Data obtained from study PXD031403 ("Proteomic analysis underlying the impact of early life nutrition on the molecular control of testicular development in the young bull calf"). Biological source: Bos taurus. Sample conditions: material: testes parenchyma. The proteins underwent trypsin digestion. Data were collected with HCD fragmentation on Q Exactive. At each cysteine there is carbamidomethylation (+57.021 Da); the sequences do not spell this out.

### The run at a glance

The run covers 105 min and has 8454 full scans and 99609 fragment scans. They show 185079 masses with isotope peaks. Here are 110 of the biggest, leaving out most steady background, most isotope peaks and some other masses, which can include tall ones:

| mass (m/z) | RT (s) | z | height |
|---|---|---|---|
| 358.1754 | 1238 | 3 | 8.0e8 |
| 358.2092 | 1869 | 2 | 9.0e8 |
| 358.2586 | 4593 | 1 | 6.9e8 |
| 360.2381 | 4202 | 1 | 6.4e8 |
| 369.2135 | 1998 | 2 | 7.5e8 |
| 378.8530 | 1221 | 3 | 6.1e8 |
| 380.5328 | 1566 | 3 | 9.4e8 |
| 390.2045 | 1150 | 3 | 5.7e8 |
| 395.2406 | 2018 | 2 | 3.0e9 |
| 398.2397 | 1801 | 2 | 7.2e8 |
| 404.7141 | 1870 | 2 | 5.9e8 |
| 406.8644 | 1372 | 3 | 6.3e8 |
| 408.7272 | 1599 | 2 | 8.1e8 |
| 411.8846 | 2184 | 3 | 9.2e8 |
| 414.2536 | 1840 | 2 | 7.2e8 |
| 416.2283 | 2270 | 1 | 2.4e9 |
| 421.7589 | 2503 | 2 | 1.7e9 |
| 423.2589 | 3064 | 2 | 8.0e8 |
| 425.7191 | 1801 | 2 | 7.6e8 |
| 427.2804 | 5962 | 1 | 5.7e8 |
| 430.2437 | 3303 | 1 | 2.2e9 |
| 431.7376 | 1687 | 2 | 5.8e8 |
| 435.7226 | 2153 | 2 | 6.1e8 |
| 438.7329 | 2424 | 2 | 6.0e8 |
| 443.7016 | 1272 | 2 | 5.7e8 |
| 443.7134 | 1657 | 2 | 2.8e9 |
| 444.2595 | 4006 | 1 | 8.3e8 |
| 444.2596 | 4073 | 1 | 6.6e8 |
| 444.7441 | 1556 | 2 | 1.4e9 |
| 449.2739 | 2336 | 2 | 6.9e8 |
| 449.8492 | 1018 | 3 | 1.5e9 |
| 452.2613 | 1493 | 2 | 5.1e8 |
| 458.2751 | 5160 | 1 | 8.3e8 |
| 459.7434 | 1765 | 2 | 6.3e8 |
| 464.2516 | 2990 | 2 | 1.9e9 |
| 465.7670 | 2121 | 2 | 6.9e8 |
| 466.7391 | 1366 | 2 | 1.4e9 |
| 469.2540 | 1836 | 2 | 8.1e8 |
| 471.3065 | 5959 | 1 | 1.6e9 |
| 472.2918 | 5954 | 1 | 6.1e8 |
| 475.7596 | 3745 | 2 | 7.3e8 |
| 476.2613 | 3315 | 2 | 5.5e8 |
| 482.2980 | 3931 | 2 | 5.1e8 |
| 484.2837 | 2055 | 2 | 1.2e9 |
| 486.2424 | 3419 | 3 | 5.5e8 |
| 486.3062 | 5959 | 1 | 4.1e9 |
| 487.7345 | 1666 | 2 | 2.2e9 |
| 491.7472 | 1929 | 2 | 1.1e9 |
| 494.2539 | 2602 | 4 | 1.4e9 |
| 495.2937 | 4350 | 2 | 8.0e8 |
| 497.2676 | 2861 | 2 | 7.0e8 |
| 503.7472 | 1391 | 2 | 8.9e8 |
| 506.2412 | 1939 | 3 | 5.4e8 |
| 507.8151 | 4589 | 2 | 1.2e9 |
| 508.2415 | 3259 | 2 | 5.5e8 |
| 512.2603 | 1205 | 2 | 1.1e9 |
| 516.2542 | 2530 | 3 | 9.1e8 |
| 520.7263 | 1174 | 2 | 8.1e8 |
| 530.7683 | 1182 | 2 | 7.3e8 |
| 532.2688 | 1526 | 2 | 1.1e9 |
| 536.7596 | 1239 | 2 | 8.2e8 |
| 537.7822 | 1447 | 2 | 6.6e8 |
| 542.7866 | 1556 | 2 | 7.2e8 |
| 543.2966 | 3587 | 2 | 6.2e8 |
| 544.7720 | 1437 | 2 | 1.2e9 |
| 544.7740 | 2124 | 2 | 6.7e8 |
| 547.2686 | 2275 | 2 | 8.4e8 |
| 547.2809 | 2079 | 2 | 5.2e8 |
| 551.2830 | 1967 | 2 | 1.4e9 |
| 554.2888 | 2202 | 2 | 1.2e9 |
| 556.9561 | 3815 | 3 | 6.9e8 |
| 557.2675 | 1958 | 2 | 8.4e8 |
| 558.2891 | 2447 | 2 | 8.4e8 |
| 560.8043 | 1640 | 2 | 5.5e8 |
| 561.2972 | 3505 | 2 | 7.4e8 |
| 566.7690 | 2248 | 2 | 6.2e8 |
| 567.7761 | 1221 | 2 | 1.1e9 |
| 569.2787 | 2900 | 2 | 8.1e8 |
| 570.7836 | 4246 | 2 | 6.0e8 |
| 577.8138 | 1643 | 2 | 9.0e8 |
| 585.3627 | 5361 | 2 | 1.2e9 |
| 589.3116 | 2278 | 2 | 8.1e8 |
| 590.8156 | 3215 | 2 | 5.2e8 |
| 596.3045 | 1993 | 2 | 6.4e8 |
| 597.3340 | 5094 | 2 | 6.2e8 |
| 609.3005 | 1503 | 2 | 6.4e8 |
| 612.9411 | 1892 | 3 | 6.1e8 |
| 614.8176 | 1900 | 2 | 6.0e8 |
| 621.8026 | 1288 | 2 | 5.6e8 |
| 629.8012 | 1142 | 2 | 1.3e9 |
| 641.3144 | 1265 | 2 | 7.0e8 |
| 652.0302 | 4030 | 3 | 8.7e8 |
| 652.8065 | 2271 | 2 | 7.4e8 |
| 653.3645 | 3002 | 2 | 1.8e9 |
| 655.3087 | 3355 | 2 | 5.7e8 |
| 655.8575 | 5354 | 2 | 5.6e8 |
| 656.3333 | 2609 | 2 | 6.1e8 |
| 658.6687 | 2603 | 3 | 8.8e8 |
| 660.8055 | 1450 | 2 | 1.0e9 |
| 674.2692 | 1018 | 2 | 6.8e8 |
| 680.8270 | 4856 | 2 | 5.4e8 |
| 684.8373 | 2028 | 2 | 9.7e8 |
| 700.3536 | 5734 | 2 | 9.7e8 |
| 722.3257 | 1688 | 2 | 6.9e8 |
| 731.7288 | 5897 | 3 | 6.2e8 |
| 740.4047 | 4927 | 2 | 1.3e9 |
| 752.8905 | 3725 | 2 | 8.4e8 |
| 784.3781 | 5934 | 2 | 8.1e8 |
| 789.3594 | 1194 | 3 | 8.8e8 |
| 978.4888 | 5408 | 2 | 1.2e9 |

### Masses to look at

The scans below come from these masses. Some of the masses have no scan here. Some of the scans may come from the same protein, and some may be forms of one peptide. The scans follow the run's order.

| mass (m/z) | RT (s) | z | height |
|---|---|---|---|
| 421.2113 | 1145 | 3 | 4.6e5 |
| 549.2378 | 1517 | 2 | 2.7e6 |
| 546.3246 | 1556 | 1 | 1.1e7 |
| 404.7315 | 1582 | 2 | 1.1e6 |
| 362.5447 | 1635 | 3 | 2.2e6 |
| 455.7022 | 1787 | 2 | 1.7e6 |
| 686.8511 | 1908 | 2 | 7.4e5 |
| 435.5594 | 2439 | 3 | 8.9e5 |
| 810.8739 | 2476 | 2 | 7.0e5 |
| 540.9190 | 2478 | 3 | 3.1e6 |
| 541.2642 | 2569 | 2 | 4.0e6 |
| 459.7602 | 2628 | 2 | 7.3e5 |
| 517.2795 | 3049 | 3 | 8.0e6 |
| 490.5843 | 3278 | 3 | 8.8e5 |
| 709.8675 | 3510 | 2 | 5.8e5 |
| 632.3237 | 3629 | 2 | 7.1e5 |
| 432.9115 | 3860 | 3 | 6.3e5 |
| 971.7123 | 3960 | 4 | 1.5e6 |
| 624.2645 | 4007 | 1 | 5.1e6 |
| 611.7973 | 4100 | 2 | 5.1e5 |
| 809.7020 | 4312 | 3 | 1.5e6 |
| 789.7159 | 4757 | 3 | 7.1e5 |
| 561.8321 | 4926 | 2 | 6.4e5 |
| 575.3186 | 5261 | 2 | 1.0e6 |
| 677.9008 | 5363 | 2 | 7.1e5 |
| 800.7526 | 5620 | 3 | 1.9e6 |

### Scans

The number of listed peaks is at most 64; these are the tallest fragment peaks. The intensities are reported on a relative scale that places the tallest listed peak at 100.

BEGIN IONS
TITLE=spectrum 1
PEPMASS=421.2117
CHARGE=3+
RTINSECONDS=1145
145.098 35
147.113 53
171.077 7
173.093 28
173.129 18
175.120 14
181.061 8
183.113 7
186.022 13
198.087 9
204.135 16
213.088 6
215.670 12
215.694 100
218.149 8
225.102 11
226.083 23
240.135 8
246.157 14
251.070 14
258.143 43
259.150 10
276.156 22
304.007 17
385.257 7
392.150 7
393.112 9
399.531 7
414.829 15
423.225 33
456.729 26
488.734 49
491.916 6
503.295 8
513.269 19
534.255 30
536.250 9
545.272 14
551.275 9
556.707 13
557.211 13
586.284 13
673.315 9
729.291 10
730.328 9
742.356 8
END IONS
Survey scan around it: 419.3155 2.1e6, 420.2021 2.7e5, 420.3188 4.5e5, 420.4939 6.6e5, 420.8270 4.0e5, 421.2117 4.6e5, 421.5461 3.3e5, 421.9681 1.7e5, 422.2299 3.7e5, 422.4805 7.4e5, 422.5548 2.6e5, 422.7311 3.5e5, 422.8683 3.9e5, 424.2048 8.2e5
Labelled peaks: 145.098: a2, 147.113: y1, 173.093: b2, 218.149: y2, 456.729: y8-CH4SO(2+), 488.734: y8(2+), 503.295: y4, 545.272: y9(2+)
Suggested sequence: TALPNM[Oxidation]DREAK - 98%

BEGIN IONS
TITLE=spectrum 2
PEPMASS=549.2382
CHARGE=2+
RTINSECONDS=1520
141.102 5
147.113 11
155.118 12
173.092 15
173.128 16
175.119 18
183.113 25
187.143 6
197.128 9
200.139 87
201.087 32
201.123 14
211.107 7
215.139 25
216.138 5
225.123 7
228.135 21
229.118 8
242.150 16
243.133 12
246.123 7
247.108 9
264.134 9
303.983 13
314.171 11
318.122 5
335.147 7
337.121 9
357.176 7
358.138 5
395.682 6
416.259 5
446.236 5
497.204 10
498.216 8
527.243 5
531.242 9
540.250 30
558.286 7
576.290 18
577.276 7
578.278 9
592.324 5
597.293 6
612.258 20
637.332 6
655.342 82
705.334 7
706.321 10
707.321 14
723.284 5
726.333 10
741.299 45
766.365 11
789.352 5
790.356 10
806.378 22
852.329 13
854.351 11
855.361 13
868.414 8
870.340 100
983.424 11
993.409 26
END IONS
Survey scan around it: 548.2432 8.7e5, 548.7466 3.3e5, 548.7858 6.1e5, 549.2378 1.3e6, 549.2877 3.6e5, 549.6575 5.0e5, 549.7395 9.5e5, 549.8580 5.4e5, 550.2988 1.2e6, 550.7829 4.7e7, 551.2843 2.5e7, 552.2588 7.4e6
Labelled peaks: 175.119: y1, 200.139: a2, 211.107: b2-NH3, 228.135: b2, 318.122: y2-NH3, 335.147: y2, 357.176: b3, 498.216: y3, 612.258: y4, 723.284: y5-H2O, 741.299: y5, 852.329: y6-H2O, 870.340: y6, 983.424: y7
Suggested sequence: NLEENYCR - 99%

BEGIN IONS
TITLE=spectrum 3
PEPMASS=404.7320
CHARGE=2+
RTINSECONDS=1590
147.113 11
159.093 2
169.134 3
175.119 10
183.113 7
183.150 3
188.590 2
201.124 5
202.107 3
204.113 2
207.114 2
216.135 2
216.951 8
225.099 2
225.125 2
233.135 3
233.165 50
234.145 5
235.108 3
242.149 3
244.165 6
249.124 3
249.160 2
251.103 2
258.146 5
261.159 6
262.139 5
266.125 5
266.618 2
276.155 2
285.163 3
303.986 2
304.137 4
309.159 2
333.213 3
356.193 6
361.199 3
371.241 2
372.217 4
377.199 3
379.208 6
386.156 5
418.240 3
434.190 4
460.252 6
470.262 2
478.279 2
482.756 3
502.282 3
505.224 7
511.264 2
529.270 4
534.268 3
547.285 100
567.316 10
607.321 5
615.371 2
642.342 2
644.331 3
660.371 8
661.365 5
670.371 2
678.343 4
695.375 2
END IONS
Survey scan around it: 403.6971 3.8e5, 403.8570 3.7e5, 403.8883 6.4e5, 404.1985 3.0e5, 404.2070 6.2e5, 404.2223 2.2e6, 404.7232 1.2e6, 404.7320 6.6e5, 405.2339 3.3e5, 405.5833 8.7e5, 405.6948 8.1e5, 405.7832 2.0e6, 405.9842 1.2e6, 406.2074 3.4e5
Labelled peaks: 147.113: y1, 216.135: y2-H2O, 225.125: b2-NH3, 234.145: y2, 242.149: b2, 333.213: y3, 567.316: y5, 678.343: y6-NH3, 695.375: y6
Suggested sequence: LQYAVSK - 90%

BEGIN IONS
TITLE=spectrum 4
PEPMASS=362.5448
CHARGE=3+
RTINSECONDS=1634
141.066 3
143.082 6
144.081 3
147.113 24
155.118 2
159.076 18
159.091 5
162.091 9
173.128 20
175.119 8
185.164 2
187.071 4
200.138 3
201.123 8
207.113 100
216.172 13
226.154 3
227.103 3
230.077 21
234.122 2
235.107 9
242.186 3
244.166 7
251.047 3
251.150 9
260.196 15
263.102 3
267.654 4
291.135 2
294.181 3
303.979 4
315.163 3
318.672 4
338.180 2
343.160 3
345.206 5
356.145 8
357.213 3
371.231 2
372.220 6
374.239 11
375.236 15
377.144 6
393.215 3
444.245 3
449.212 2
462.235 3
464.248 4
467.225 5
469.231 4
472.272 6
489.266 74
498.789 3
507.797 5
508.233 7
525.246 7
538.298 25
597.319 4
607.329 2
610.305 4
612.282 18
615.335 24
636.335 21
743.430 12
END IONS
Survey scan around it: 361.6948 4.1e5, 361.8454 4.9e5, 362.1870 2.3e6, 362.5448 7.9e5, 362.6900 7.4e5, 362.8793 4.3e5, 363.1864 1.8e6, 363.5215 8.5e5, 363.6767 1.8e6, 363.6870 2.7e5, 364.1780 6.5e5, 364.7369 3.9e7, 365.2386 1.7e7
Labelled peaks: 143.082: b2, 147.113: y1, 242.186: y2-H2O, 260.196: y2, 371.231: y3-H2O, 372.220: y6(2+), 472.272: y8(2+), 498.789: y9-H2O(2+), 507.797: y9(2+), 597.319: y5-H2O, 615.335: y5, 743.430: y6
Suggested sequence: AASIKPEEIK - 99%

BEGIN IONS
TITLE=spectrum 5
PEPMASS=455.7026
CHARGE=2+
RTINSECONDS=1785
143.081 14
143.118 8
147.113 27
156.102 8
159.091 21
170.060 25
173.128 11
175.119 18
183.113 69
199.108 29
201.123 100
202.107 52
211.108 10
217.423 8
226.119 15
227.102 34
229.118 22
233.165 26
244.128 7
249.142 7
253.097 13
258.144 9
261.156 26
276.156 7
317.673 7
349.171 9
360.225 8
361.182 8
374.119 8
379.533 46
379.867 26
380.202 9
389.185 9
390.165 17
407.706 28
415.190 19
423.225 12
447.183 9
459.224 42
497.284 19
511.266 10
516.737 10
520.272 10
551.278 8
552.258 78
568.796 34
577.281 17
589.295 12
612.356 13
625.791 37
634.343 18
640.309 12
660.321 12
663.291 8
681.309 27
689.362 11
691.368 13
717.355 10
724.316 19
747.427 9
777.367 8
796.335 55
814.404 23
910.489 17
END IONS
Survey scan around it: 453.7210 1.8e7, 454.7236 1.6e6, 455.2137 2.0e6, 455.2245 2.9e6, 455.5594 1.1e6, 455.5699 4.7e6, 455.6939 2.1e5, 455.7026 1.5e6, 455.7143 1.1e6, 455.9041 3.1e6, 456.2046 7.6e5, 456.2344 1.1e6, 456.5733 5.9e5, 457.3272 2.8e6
Labelled peaks: 147.113: y1, 159.091: immonium W, 244.128: y2-H2O, 349.171: y3, 447.183: p-NH3(2+), 577.281: y5, 660.321: y6-CH4SO, 724.316: y6
Suggested sequence: WM[Oxidation]DISDK - 90%
Likely co-fragmented peptide: EVPEYLHHVNK, charge 3, m/z 455.57; its peaks: 229.118: b2, 261.156: y2, 360.225: y3, 497.284: y4, 634.343: y5, 747.427: y6, 910.489: y7

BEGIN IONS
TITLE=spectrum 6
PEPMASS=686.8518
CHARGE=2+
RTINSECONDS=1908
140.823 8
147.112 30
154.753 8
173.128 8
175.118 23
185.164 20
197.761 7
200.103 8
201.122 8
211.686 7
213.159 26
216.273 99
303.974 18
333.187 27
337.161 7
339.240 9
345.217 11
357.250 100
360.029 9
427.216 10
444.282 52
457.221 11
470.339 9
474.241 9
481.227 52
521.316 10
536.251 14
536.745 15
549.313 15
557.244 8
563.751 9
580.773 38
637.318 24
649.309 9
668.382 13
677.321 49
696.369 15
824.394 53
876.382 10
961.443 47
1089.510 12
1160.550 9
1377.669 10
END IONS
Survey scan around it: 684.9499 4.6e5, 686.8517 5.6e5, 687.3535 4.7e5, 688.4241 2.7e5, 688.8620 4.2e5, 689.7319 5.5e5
Labelled peaks: 175.118: y1, 185.164: a2, 200.103: int. AQ, 213.159: b2, 333.187: y3, 337.161: int. AQH, 481.227: y9(2+), 521.316: a5, 536.251: y10-H2O(2+), 536.745: y10-NH3(2+), 549.313: b5, 580.773: y11(2+), 637.318: y12(2+), 677.321: y7, 824.394: y8, 961.443: y9, 1089.510: y10, 1160.550: y11
Suggested sequence: VLAQHFSAADASR - 99%

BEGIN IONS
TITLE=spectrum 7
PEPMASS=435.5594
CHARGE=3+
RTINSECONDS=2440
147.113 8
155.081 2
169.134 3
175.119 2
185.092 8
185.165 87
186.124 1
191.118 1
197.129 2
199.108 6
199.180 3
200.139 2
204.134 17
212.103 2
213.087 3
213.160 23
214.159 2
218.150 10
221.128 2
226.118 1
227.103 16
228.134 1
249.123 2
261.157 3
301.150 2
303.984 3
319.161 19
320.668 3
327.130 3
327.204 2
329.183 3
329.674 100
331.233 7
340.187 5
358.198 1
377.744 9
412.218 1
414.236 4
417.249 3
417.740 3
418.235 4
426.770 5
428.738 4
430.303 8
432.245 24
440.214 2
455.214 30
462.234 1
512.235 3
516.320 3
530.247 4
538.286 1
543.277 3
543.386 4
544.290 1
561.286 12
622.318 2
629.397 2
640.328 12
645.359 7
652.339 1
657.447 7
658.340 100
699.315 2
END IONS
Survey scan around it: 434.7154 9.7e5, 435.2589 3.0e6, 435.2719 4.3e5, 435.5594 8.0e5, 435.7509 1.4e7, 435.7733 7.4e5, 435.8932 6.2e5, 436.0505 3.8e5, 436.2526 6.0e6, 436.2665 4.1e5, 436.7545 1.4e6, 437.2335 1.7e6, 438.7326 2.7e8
Labelled peaks: 147.113: y1, 261.157: y2, 428.738: y7(2+), 544.290: y9-NH3(2+), 561.286: y4
Suggested sequence: EAFTPVVYHNK - 90%
Likely co-fragmented peptide: DPNIVIAK, charge 2, m/z 435.26; its peaks: 213.087: b2, 218.150: y2, 327.130: b3, 331.233: y3, 430.303: y4, 440.214: b4, 543.386: y5

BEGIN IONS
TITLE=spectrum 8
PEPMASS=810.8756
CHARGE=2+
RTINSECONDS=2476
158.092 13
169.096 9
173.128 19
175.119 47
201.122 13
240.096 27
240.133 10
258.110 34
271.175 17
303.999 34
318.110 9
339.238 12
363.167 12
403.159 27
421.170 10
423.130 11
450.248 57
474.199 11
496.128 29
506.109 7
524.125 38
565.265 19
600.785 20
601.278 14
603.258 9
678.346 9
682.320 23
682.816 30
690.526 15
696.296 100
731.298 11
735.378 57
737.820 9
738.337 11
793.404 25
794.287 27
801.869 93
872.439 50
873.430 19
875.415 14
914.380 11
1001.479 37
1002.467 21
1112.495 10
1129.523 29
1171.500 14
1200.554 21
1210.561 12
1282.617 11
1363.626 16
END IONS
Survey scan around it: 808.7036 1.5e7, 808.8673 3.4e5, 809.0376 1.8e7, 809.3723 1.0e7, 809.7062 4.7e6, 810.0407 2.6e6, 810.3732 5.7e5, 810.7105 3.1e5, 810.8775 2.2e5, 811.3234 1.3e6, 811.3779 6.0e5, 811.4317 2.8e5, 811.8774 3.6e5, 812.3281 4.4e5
Labelled peaks: 158.092: y1-NH3, 175.119: y1, 240.096: b2-H2O, 258.110: b2, 363.167: int. QYA, 403.159: b3-H2O, 421.170: b3, 450.248: y3, 474.199: b4-H2O, 565.265: y4, 600.785: y10(2+), 678.346: y5, 682.320: y11(2+), 682.816: y11(2+) 13C, 731.298: b6-H2O, 735.378: y6, 801.869: p-H2O(2+), 872.439: y7, 1001.479: y8, 1112.495: y9-NH3, 1129.523: y9, 1171.500: b10, 1200.554: y10, 1363.626: y11
Suggested sequence: EQYAQEHGLDFQR - 99%

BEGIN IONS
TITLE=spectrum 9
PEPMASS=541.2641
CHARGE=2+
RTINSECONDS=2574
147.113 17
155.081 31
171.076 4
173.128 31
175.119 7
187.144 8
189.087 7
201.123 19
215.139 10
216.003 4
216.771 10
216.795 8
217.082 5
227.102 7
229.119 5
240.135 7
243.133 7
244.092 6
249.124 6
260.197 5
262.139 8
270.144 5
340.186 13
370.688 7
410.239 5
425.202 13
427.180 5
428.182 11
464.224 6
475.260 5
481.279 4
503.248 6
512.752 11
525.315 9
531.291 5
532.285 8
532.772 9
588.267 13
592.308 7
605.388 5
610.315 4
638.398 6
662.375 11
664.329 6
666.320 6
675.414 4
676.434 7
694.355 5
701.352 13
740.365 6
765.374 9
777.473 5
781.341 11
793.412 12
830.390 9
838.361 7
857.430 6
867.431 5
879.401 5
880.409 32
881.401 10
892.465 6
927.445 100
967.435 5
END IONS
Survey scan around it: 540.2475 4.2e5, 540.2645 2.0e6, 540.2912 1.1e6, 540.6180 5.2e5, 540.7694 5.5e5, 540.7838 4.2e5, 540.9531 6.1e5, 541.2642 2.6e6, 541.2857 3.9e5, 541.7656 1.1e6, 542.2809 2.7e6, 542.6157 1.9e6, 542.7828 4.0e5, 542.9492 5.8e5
Labelled peaks: 147.113: y1, 155.081: b2, 262.139: y2, 340.186: int. PEL, 425.202: y3, 464.224: y7(2+), 503.248: int. PELY, 512.752: y8(2+), 588.267: y4, 701.352: y5, 781.341: int. PELYYD, 830.390: y6, 927.445: y7
Suggested sequence: GPPELYYDK - 99%

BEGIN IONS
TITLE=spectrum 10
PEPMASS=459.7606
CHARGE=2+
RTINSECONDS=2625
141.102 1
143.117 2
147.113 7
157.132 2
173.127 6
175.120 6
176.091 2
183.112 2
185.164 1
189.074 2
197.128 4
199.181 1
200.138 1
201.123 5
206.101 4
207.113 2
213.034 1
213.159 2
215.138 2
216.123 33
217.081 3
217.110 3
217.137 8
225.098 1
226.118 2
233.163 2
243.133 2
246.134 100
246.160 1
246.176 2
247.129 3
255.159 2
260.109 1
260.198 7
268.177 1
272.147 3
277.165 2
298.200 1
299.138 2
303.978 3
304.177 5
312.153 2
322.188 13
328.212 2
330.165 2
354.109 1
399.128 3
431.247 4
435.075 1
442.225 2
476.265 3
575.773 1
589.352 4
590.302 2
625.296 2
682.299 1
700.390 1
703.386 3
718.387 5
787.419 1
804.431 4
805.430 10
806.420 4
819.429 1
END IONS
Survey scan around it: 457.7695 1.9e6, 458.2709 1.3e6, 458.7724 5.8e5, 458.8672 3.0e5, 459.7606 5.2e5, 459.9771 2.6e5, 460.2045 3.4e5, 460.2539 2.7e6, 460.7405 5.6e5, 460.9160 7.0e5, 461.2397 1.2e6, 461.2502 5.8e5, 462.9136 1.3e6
Labelled peaks: 147.113: y1, 173.127: a2, 183.112: b2-H2O, 201.123: b2, 260.198: y2, 312.153: b3-H2O, 330.165: b3, 476.265: y4, 589.352: y5, 700.390: y6-H2O, 718.387: y6, 787.419: y7-H2O, 805.430: y7
Suggested sequence: LSEITDLK - 99%

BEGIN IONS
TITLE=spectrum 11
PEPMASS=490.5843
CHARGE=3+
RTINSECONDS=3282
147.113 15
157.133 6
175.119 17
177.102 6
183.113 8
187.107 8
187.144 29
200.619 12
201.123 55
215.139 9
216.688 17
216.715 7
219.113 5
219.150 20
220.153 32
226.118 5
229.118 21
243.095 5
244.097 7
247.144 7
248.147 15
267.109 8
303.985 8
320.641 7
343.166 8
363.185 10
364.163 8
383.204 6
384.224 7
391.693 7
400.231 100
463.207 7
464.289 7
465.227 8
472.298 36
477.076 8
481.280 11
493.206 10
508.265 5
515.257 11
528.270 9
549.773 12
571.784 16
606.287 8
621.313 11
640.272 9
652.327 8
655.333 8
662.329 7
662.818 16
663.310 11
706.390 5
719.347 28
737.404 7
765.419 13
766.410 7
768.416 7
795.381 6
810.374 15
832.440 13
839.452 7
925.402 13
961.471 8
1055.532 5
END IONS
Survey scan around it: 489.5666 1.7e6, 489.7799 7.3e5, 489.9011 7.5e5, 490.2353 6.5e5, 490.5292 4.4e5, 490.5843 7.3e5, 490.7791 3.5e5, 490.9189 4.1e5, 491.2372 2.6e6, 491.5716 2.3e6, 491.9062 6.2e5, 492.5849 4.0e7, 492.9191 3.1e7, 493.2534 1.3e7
Labelled peaks: 147.113: y1, 177.102: y3-H2O(2+), 201.123: a2, 229.118: b2, 508.265: y4, 528.270: y9(2+), 571.784: y10(2+), 621.313: y11(2+), 655.333: y5, 662.329: b12(2+), 768.416: y6, 839.452: y7, 1055.532: y9
Suggested sequence: DLVSSEALFHSHK - 99%
Likely co-fragmented peptide: FPEHELGFDPQR, charge 3, m/z 491.24; its peaks: 175.119: y1, 400.231: y3, 515.257: y4, 640.272: b5, 719.347: y6, 961.471: y8

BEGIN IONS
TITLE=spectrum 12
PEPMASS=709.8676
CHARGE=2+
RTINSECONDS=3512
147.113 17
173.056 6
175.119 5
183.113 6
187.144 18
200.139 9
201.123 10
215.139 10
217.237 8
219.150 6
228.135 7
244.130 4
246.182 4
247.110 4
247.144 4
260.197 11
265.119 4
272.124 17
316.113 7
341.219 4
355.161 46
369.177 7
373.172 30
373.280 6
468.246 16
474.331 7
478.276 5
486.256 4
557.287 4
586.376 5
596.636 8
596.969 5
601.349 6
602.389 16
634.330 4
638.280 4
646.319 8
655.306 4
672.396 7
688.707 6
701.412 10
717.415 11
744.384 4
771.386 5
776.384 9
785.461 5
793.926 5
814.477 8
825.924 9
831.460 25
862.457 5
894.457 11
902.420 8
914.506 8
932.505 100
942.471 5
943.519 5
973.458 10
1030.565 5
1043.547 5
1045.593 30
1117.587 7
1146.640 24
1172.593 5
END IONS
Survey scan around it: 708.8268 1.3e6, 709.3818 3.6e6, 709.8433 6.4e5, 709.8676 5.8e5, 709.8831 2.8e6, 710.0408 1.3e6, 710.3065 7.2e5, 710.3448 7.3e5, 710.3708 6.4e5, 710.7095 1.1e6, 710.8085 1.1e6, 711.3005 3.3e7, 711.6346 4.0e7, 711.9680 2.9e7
Labelled peaks: 175.119: y1, 219.150: a2, 247.144: b2, 785.461: y7, 914.506: y8, 1043.547: y9, 1172.593: y10
Suggested sequence: VFEEELAANQIR - 90%
Likely co-fragmented peptide: GDVTITNDGATILK, charge 2, m/z 709.38; its peaks: 147.113: y1, 173.056: b2, 260.197: y2, 272.124: b3, 373.172: b4, 373.280: y3, 474.331: y4, 486.256: b5, 602.389: y6, 717.415: y7, 831.460: y8, 932.505: y9, 1045.593: y10, 1146.640: y11

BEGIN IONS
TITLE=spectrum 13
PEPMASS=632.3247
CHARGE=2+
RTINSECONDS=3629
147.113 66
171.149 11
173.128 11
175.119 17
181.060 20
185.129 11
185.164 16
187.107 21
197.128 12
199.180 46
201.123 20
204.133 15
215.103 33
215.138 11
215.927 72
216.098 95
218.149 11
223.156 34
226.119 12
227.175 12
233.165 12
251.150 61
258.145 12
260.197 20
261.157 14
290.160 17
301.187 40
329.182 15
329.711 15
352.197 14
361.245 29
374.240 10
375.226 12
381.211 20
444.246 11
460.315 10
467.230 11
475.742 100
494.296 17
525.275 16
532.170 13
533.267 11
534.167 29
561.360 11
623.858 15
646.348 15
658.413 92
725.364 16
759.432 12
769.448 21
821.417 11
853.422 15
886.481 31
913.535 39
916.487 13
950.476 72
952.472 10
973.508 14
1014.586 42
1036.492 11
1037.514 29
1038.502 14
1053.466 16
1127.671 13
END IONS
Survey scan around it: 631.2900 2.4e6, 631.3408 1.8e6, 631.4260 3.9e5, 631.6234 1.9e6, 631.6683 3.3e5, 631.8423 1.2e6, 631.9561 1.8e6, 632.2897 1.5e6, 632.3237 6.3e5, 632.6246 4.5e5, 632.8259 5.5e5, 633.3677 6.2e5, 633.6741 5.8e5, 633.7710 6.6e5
Labelled peaks: 147.113: y1, 187.107: a2, 204.133: y2, 215.103: b2, 467.230: y8-NH3(2+), 475.742: y8(2+), 525.275: y9(2+), 725.364: y6, 853.422: y7, 886.481: y8-CH4SO, 950.476: y8
Suggested sequence: VDVPQNLM[Oxidation]FGK - 99%
Likely co-fragmented peptide: HLTPVTLELGGK, charge 2, m/z 632.87; its peaks: 251.150: b2, 261.157: y3, 352.197: b3, 374.240: y4, 913.535: y9, 1014.586: y10, 1127.671: y11

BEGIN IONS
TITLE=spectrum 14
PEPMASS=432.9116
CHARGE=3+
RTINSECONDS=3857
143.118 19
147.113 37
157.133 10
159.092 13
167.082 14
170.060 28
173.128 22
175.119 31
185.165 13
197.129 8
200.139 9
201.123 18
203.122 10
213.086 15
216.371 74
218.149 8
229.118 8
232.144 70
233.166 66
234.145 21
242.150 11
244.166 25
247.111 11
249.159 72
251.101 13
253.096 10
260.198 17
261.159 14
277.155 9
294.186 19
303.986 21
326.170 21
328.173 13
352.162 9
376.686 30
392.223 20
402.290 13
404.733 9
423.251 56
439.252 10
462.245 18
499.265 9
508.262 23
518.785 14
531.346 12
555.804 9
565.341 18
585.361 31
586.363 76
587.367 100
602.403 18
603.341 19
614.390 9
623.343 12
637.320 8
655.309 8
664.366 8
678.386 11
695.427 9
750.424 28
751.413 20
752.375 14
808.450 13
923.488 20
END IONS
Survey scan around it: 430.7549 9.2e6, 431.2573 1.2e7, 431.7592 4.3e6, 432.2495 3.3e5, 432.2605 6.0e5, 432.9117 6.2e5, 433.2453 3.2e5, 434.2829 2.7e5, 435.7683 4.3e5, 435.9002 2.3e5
Labelled peaks: 147.113: y1, 233.166: a2, 234.145: y2, 261.159: b2, 404.733: y7(2+), 462.245: y8(2+), 518.785: y9(2+), 623.343: y5, 808.450: y7, 923.488: y8
Suggested sequence: LFIDGKFIESK - 99%

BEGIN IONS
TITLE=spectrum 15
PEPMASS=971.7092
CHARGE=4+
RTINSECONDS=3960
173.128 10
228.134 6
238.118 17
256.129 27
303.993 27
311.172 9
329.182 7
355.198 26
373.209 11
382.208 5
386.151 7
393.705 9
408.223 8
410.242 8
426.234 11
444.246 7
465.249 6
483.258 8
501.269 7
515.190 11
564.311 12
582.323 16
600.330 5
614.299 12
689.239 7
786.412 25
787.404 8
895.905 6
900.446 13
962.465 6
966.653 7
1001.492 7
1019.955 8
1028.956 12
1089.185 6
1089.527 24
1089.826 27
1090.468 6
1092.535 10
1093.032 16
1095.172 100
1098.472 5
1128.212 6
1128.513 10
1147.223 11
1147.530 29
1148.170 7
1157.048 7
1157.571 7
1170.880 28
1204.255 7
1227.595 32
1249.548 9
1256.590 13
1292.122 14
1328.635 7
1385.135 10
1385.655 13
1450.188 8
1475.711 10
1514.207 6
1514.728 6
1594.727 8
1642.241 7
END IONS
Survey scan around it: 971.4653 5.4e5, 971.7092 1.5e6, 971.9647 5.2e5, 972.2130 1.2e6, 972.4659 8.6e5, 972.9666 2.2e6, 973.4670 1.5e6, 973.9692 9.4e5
Labelled peaks: 228.134: int. VAG, 256.129: b3-H2O, 329.182: int. TVAG, 355.198: b4-H2O, 373.209: b4, 386.151: int. PCQ, 393.705: y7(2+), 426.234: b5-H2O, 444.246: b5, 483.258: b6-H2O, 501.269: b6, 515.190: int. PCQE, 582.323: b7-H2O, 600.330: b7, 614.299: y11(2+), 786.412: y7, 900.446: y8, 1001.492: y9, 1092.535: y19(2+), 1093.032: y19(2+) 13C, 1095.172: y28(3+), 1128.212: y29(3+), 1147.223: y30(3+), 1157.048: y20(2+), 1170.880: y31(3+), 1227.595: y11, 1256.590: y22(2+), 1292.122: y23(2+), 1328.635: y12, 1385.135: y24(2+), 1475.711: y13, 1642.241: y28(2+)
Suggested sequence: ATTVAGVPCQEWAAQEPHHHSIFTPETNPQSGLER with an M+1 precursor - 45% / ATTVAGVPCQ[Deamidated]EWAAQEPHHHSIFTPETNPQSGLER - 40% / none of these - 15%

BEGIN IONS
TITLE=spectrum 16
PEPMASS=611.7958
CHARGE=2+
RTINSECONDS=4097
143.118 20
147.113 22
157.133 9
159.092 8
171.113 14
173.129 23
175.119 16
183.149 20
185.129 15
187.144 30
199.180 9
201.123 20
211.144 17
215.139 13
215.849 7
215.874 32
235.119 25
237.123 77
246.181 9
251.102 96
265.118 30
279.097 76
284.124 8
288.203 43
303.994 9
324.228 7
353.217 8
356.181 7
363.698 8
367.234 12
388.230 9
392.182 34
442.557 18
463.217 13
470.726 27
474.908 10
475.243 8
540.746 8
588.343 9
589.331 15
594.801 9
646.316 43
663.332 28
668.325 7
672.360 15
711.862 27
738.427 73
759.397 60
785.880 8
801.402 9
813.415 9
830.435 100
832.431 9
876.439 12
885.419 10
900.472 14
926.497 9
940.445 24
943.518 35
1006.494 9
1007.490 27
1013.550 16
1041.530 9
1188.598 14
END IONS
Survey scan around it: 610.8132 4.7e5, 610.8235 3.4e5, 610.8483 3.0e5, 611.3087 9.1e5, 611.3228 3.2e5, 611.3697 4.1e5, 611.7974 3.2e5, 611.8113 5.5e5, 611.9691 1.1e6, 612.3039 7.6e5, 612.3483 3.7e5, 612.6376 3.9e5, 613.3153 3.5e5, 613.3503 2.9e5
Labelled peaks: 175.119: y1, 201.123: a2, 392.182: b3, 463.217: b4, 663.332: y5, 813.415: y7-H2O, 885.419: b8
Suggested sequence: EVYAPHTSYR - 90%
Likely co-fragmented peptide: DYLALNEDLR, charge 2, m/z 611.31; its peaks: 279.097: b2, 288.203: y2, 646.316: y5, 759.397: y6, 830.435: y7, 943.518: y8

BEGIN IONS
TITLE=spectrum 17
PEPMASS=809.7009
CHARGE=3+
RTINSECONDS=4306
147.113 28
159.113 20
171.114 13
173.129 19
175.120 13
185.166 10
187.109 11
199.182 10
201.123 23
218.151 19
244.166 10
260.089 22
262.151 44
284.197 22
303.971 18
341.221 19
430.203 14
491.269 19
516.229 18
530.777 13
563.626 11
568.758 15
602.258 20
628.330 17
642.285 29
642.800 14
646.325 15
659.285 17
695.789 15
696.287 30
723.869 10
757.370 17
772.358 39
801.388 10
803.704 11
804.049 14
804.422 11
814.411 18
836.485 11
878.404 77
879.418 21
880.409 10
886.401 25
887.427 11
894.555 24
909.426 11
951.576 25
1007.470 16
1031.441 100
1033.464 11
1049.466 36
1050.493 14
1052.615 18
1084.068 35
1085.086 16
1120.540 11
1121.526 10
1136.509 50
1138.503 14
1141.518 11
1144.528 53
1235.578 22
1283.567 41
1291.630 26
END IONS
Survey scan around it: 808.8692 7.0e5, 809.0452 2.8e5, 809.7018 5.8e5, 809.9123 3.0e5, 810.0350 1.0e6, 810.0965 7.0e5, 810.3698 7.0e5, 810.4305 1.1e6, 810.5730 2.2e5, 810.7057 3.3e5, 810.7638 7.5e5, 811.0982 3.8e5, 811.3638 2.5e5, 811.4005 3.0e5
Labelled peaks: 147.113: y1, 171.114: int. GL, 201.123: y2-NH3, 218.151: y2, 260.089: int. SDG, 430.203: b8(2+), 491.269: y4, 516.229: b10(2+), 568.758: y9(2+), 602.258: b5, 628.330: y5, 642.285: y10(2+), 659.285: b6, 757.370: y6, 772.358: b7, 803.704: p-H2O(3+), 886.401: y7, 1031.441: b10, 1049.466: y8, 1136.509: y9, 1144.528: b11, 1283.567: y10
Suggested sequence: RQDSDGLSGDIFSYEEHCIAK - 99%

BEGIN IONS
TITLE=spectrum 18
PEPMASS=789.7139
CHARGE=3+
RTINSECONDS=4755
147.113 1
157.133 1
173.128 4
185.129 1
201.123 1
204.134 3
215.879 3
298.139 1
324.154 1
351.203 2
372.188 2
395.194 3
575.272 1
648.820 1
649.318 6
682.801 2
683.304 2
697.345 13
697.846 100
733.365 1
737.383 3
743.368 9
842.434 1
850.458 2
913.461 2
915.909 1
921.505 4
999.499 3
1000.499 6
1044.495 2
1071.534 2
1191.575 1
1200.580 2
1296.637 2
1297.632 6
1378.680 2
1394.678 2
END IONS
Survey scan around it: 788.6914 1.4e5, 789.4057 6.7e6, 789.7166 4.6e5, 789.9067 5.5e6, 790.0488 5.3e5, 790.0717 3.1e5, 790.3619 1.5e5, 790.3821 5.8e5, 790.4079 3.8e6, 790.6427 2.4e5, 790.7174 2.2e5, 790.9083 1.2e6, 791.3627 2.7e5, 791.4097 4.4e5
Labelled peaks: 372.188: y7(2+), 743.368: y7, 842.434: y8, 913.461: y9, 1200.580: y12
Suggested sequence: FPQSVYQMSVSEAAVPGEEVGR - 60% / none of these - 40%

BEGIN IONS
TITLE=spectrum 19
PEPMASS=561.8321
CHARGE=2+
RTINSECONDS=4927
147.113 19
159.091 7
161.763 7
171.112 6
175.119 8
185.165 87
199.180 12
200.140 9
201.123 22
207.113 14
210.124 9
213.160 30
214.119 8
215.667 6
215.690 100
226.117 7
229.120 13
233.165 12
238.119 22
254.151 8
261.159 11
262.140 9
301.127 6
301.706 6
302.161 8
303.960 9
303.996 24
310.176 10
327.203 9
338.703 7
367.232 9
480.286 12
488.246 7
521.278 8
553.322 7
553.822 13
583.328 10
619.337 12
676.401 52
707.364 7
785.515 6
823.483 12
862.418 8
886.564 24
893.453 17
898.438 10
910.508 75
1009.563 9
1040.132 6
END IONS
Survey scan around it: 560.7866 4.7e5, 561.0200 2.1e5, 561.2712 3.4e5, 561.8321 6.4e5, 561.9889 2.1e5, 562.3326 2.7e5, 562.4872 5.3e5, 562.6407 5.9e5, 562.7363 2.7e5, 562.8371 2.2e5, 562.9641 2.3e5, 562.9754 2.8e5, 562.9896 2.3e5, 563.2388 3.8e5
Labelled peaks: 147.113: y1, 185.165: a2, 213.160: b2, 254.151: int. PVG, 310.176: y2, 338.703: y6(2+), 367.232: int. PVGI, 480.286: y4, 553.322: p-NH3(2+), 676.401: y6, 823.483: y7, 910.508: y8, 1009.563: y9
Suggested sequence: LVSFPVGIYK - 99%

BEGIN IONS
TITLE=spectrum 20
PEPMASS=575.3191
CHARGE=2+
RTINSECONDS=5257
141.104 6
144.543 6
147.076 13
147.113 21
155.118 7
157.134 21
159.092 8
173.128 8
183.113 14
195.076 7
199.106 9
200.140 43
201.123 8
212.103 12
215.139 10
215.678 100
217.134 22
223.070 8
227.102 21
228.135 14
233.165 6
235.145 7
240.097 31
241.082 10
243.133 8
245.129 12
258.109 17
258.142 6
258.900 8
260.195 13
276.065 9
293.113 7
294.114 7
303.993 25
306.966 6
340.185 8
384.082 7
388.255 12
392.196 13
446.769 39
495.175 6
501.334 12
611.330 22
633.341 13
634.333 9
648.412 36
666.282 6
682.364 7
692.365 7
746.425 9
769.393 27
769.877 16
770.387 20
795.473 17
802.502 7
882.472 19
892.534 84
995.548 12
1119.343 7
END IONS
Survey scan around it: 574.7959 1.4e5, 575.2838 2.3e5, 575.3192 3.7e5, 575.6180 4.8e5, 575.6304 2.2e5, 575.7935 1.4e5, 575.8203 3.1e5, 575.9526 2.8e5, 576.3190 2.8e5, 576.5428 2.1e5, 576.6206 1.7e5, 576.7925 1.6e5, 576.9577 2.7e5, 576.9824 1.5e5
Labelled peaks: 147.113: y1, 240.097: b2-H2O, 241.082: b2-NH3, 258.109: b2, 260.195: y2, 388.255: y3, 392.196: int. PFF, 446.769: y7(2+), 501.334: y4, 633.341: int. PFFLQ, 648.412: y5, 746.425: int. PFFLQL, 795.473: y6, 892.534: y7
Suggested sequence: EQPFFLQLK - 99%

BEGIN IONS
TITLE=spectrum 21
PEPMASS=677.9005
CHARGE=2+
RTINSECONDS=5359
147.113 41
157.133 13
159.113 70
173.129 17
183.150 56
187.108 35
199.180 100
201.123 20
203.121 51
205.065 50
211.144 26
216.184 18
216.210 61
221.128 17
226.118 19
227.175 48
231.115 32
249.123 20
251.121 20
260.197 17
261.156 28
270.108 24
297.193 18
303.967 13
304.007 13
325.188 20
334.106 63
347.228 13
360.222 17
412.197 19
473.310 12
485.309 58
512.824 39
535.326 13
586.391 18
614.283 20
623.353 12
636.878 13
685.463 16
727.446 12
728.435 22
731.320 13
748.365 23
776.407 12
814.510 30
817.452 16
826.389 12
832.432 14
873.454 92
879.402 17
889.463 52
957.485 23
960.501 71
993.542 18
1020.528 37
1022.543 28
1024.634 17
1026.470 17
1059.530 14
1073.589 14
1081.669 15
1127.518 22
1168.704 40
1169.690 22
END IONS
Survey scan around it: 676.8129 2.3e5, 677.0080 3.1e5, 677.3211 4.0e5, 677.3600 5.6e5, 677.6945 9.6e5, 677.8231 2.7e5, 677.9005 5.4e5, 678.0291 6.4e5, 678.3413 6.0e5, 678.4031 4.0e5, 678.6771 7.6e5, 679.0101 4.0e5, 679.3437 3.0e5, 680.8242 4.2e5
Labelled peaks: 147.113: y1, 159.113: a2, 187.108: b2, 261.156: y2, 360.222: y3, 473.310: y4, 512.824: y9(2+), 586.391: y5, 685.463: y6, 814.510: y7, 1024.634: y9, 1081.669: y10, 1168.704: y11
Suggested sequence: SVSGPIEVLLVNK - 99%
Likely co-fragmented peptide: LLTFMGMAVENK, charge 2, m/z 677.35; its peaks: 227.175: b2, 748.365: y7, 879.402: y8, 1026.470: y9, 1127.518: y10

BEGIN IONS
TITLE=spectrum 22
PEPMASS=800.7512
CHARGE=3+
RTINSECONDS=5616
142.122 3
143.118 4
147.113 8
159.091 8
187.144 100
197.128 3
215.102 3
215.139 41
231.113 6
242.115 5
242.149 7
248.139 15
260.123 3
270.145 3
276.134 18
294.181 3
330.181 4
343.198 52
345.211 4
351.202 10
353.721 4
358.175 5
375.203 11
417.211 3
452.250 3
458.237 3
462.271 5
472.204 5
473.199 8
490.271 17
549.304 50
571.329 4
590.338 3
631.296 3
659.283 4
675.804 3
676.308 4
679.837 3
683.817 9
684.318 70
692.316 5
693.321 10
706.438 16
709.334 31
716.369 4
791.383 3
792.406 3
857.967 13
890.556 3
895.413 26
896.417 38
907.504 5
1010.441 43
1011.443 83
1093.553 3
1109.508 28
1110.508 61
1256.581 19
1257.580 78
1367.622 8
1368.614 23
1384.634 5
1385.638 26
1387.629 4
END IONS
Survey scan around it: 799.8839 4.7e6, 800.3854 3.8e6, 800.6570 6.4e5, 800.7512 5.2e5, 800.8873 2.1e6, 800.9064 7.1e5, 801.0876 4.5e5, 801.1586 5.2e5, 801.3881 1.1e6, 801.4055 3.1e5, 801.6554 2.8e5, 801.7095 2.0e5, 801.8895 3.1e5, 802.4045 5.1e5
Labelled peaks: 187.144: a2, 197.128: b2-H2O, 215.139: b2, 716.369: y14(2+), 857.967: y17(2+), 907.504: y18(2+), 1093.553: y22(2+)
Suggested sequence: ITEGDAVIGIASSGLHSNGFSLVR - 60% / none of these - 40%
Likely co-fragmented peptide: TIQFVDWCPTGFK, charge 2, m/z 799.88; its peaks: 147.113: y1, 294.181: y2, 343.198: b3, 351.202: y3, 452.250: y4, 549.304: y5, 709.334: y6, 895.413: y7, 1010.441: y8, 1109.508: y9, 1256.581: y10, 1384.634: y11

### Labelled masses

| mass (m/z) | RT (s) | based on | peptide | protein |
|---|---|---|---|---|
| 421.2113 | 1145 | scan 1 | TALPNM[Oxidation]DREAK | CDH11 |
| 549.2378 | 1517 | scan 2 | NLEENYCR | PLG |
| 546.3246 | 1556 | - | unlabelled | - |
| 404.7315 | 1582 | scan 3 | LQYAVSK | JMY |
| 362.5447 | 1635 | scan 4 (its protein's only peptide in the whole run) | AASIKPEEIK | CCNT1 (rests on one peptide) |
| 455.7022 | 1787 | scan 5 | WM[Oxidation]DISDK | NUDT9 |
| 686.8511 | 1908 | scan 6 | VLAQHFSAADASR | UBL4A |
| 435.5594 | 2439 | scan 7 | EAFTPVVYHNK | DOCK6 |
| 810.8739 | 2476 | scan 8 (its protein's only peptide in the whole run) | EQYAQEHGLDFQR | PMVK (rests on one peptide) |
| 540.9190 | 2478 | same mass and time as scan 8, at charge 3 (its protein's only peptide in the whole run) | EQYAQEHGLDFQR | PMVK (rests on one peptide) |
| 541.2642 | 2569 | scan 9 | GPPELYYDK | BUD23 |
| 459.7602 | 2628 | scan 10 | LSEITDLK | SPTA1 |
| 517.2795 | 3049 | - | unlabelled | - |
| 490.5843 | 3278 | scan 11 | DLVSSEALFHSHK | SPTA1 |
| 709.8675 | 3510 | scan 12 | VFEEELAANQIR | SPTA1 |
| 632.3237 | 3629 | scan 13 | VDVPQNLM[Oxidation]FGK | ALCAM |
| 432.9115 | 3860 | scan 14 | LFIDGKFIESK | ALDH6A1 |
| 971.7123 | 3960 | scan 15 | ATTVAGVPCQEWAAQEPHHHSIFTPETNPQSGLER with an M+1 precursor (uncertain) | a variant or close relative of PLG |
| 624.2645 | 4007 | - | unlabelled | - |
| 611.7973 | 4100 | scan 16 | EVYAPHTSYR | DOCK6 |
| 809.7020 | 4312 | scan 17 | RQDSDGLSGDIFSYEEHCIAK | SPINT2 |
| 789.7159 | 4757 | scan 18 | FPQSVYQMSVSEAAVPGEEVGR (uncertain) | CDH11, if the peptide is right |
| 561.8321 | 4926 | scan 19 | LVSFPVGIYK | LRRC20 |
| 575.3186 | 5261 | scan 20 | EQPFFLQLK | ST3GAL4 |
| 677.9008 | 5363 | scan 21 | SVSGPIEVLLVNK | E2F4 |
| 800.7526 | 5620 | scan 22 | ITEGDAVIGIASSGLHSNGFSLVR (uncertain) | GART, if the peptide is right |

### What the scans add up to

- Scans 2 and 15: 2 peptides of Plasminogen (PLG, P06868) or of its close relatives.
- Scans 7 and 16: 2 peptides of Dedicator of cytokinesis 6 (DOCK6, A0AAA9TL16). These scans cover residues 539-548 and 601-611 of its 2113 residues.
- Scans 10, 11 and 12: 3 peptides of Spectrin alpha chain, erythrocytic 1 (SPTA1, A0A9E7V607). These scans cover residues 286-298, 616-627 and 1974-1981 of its 2408 residues.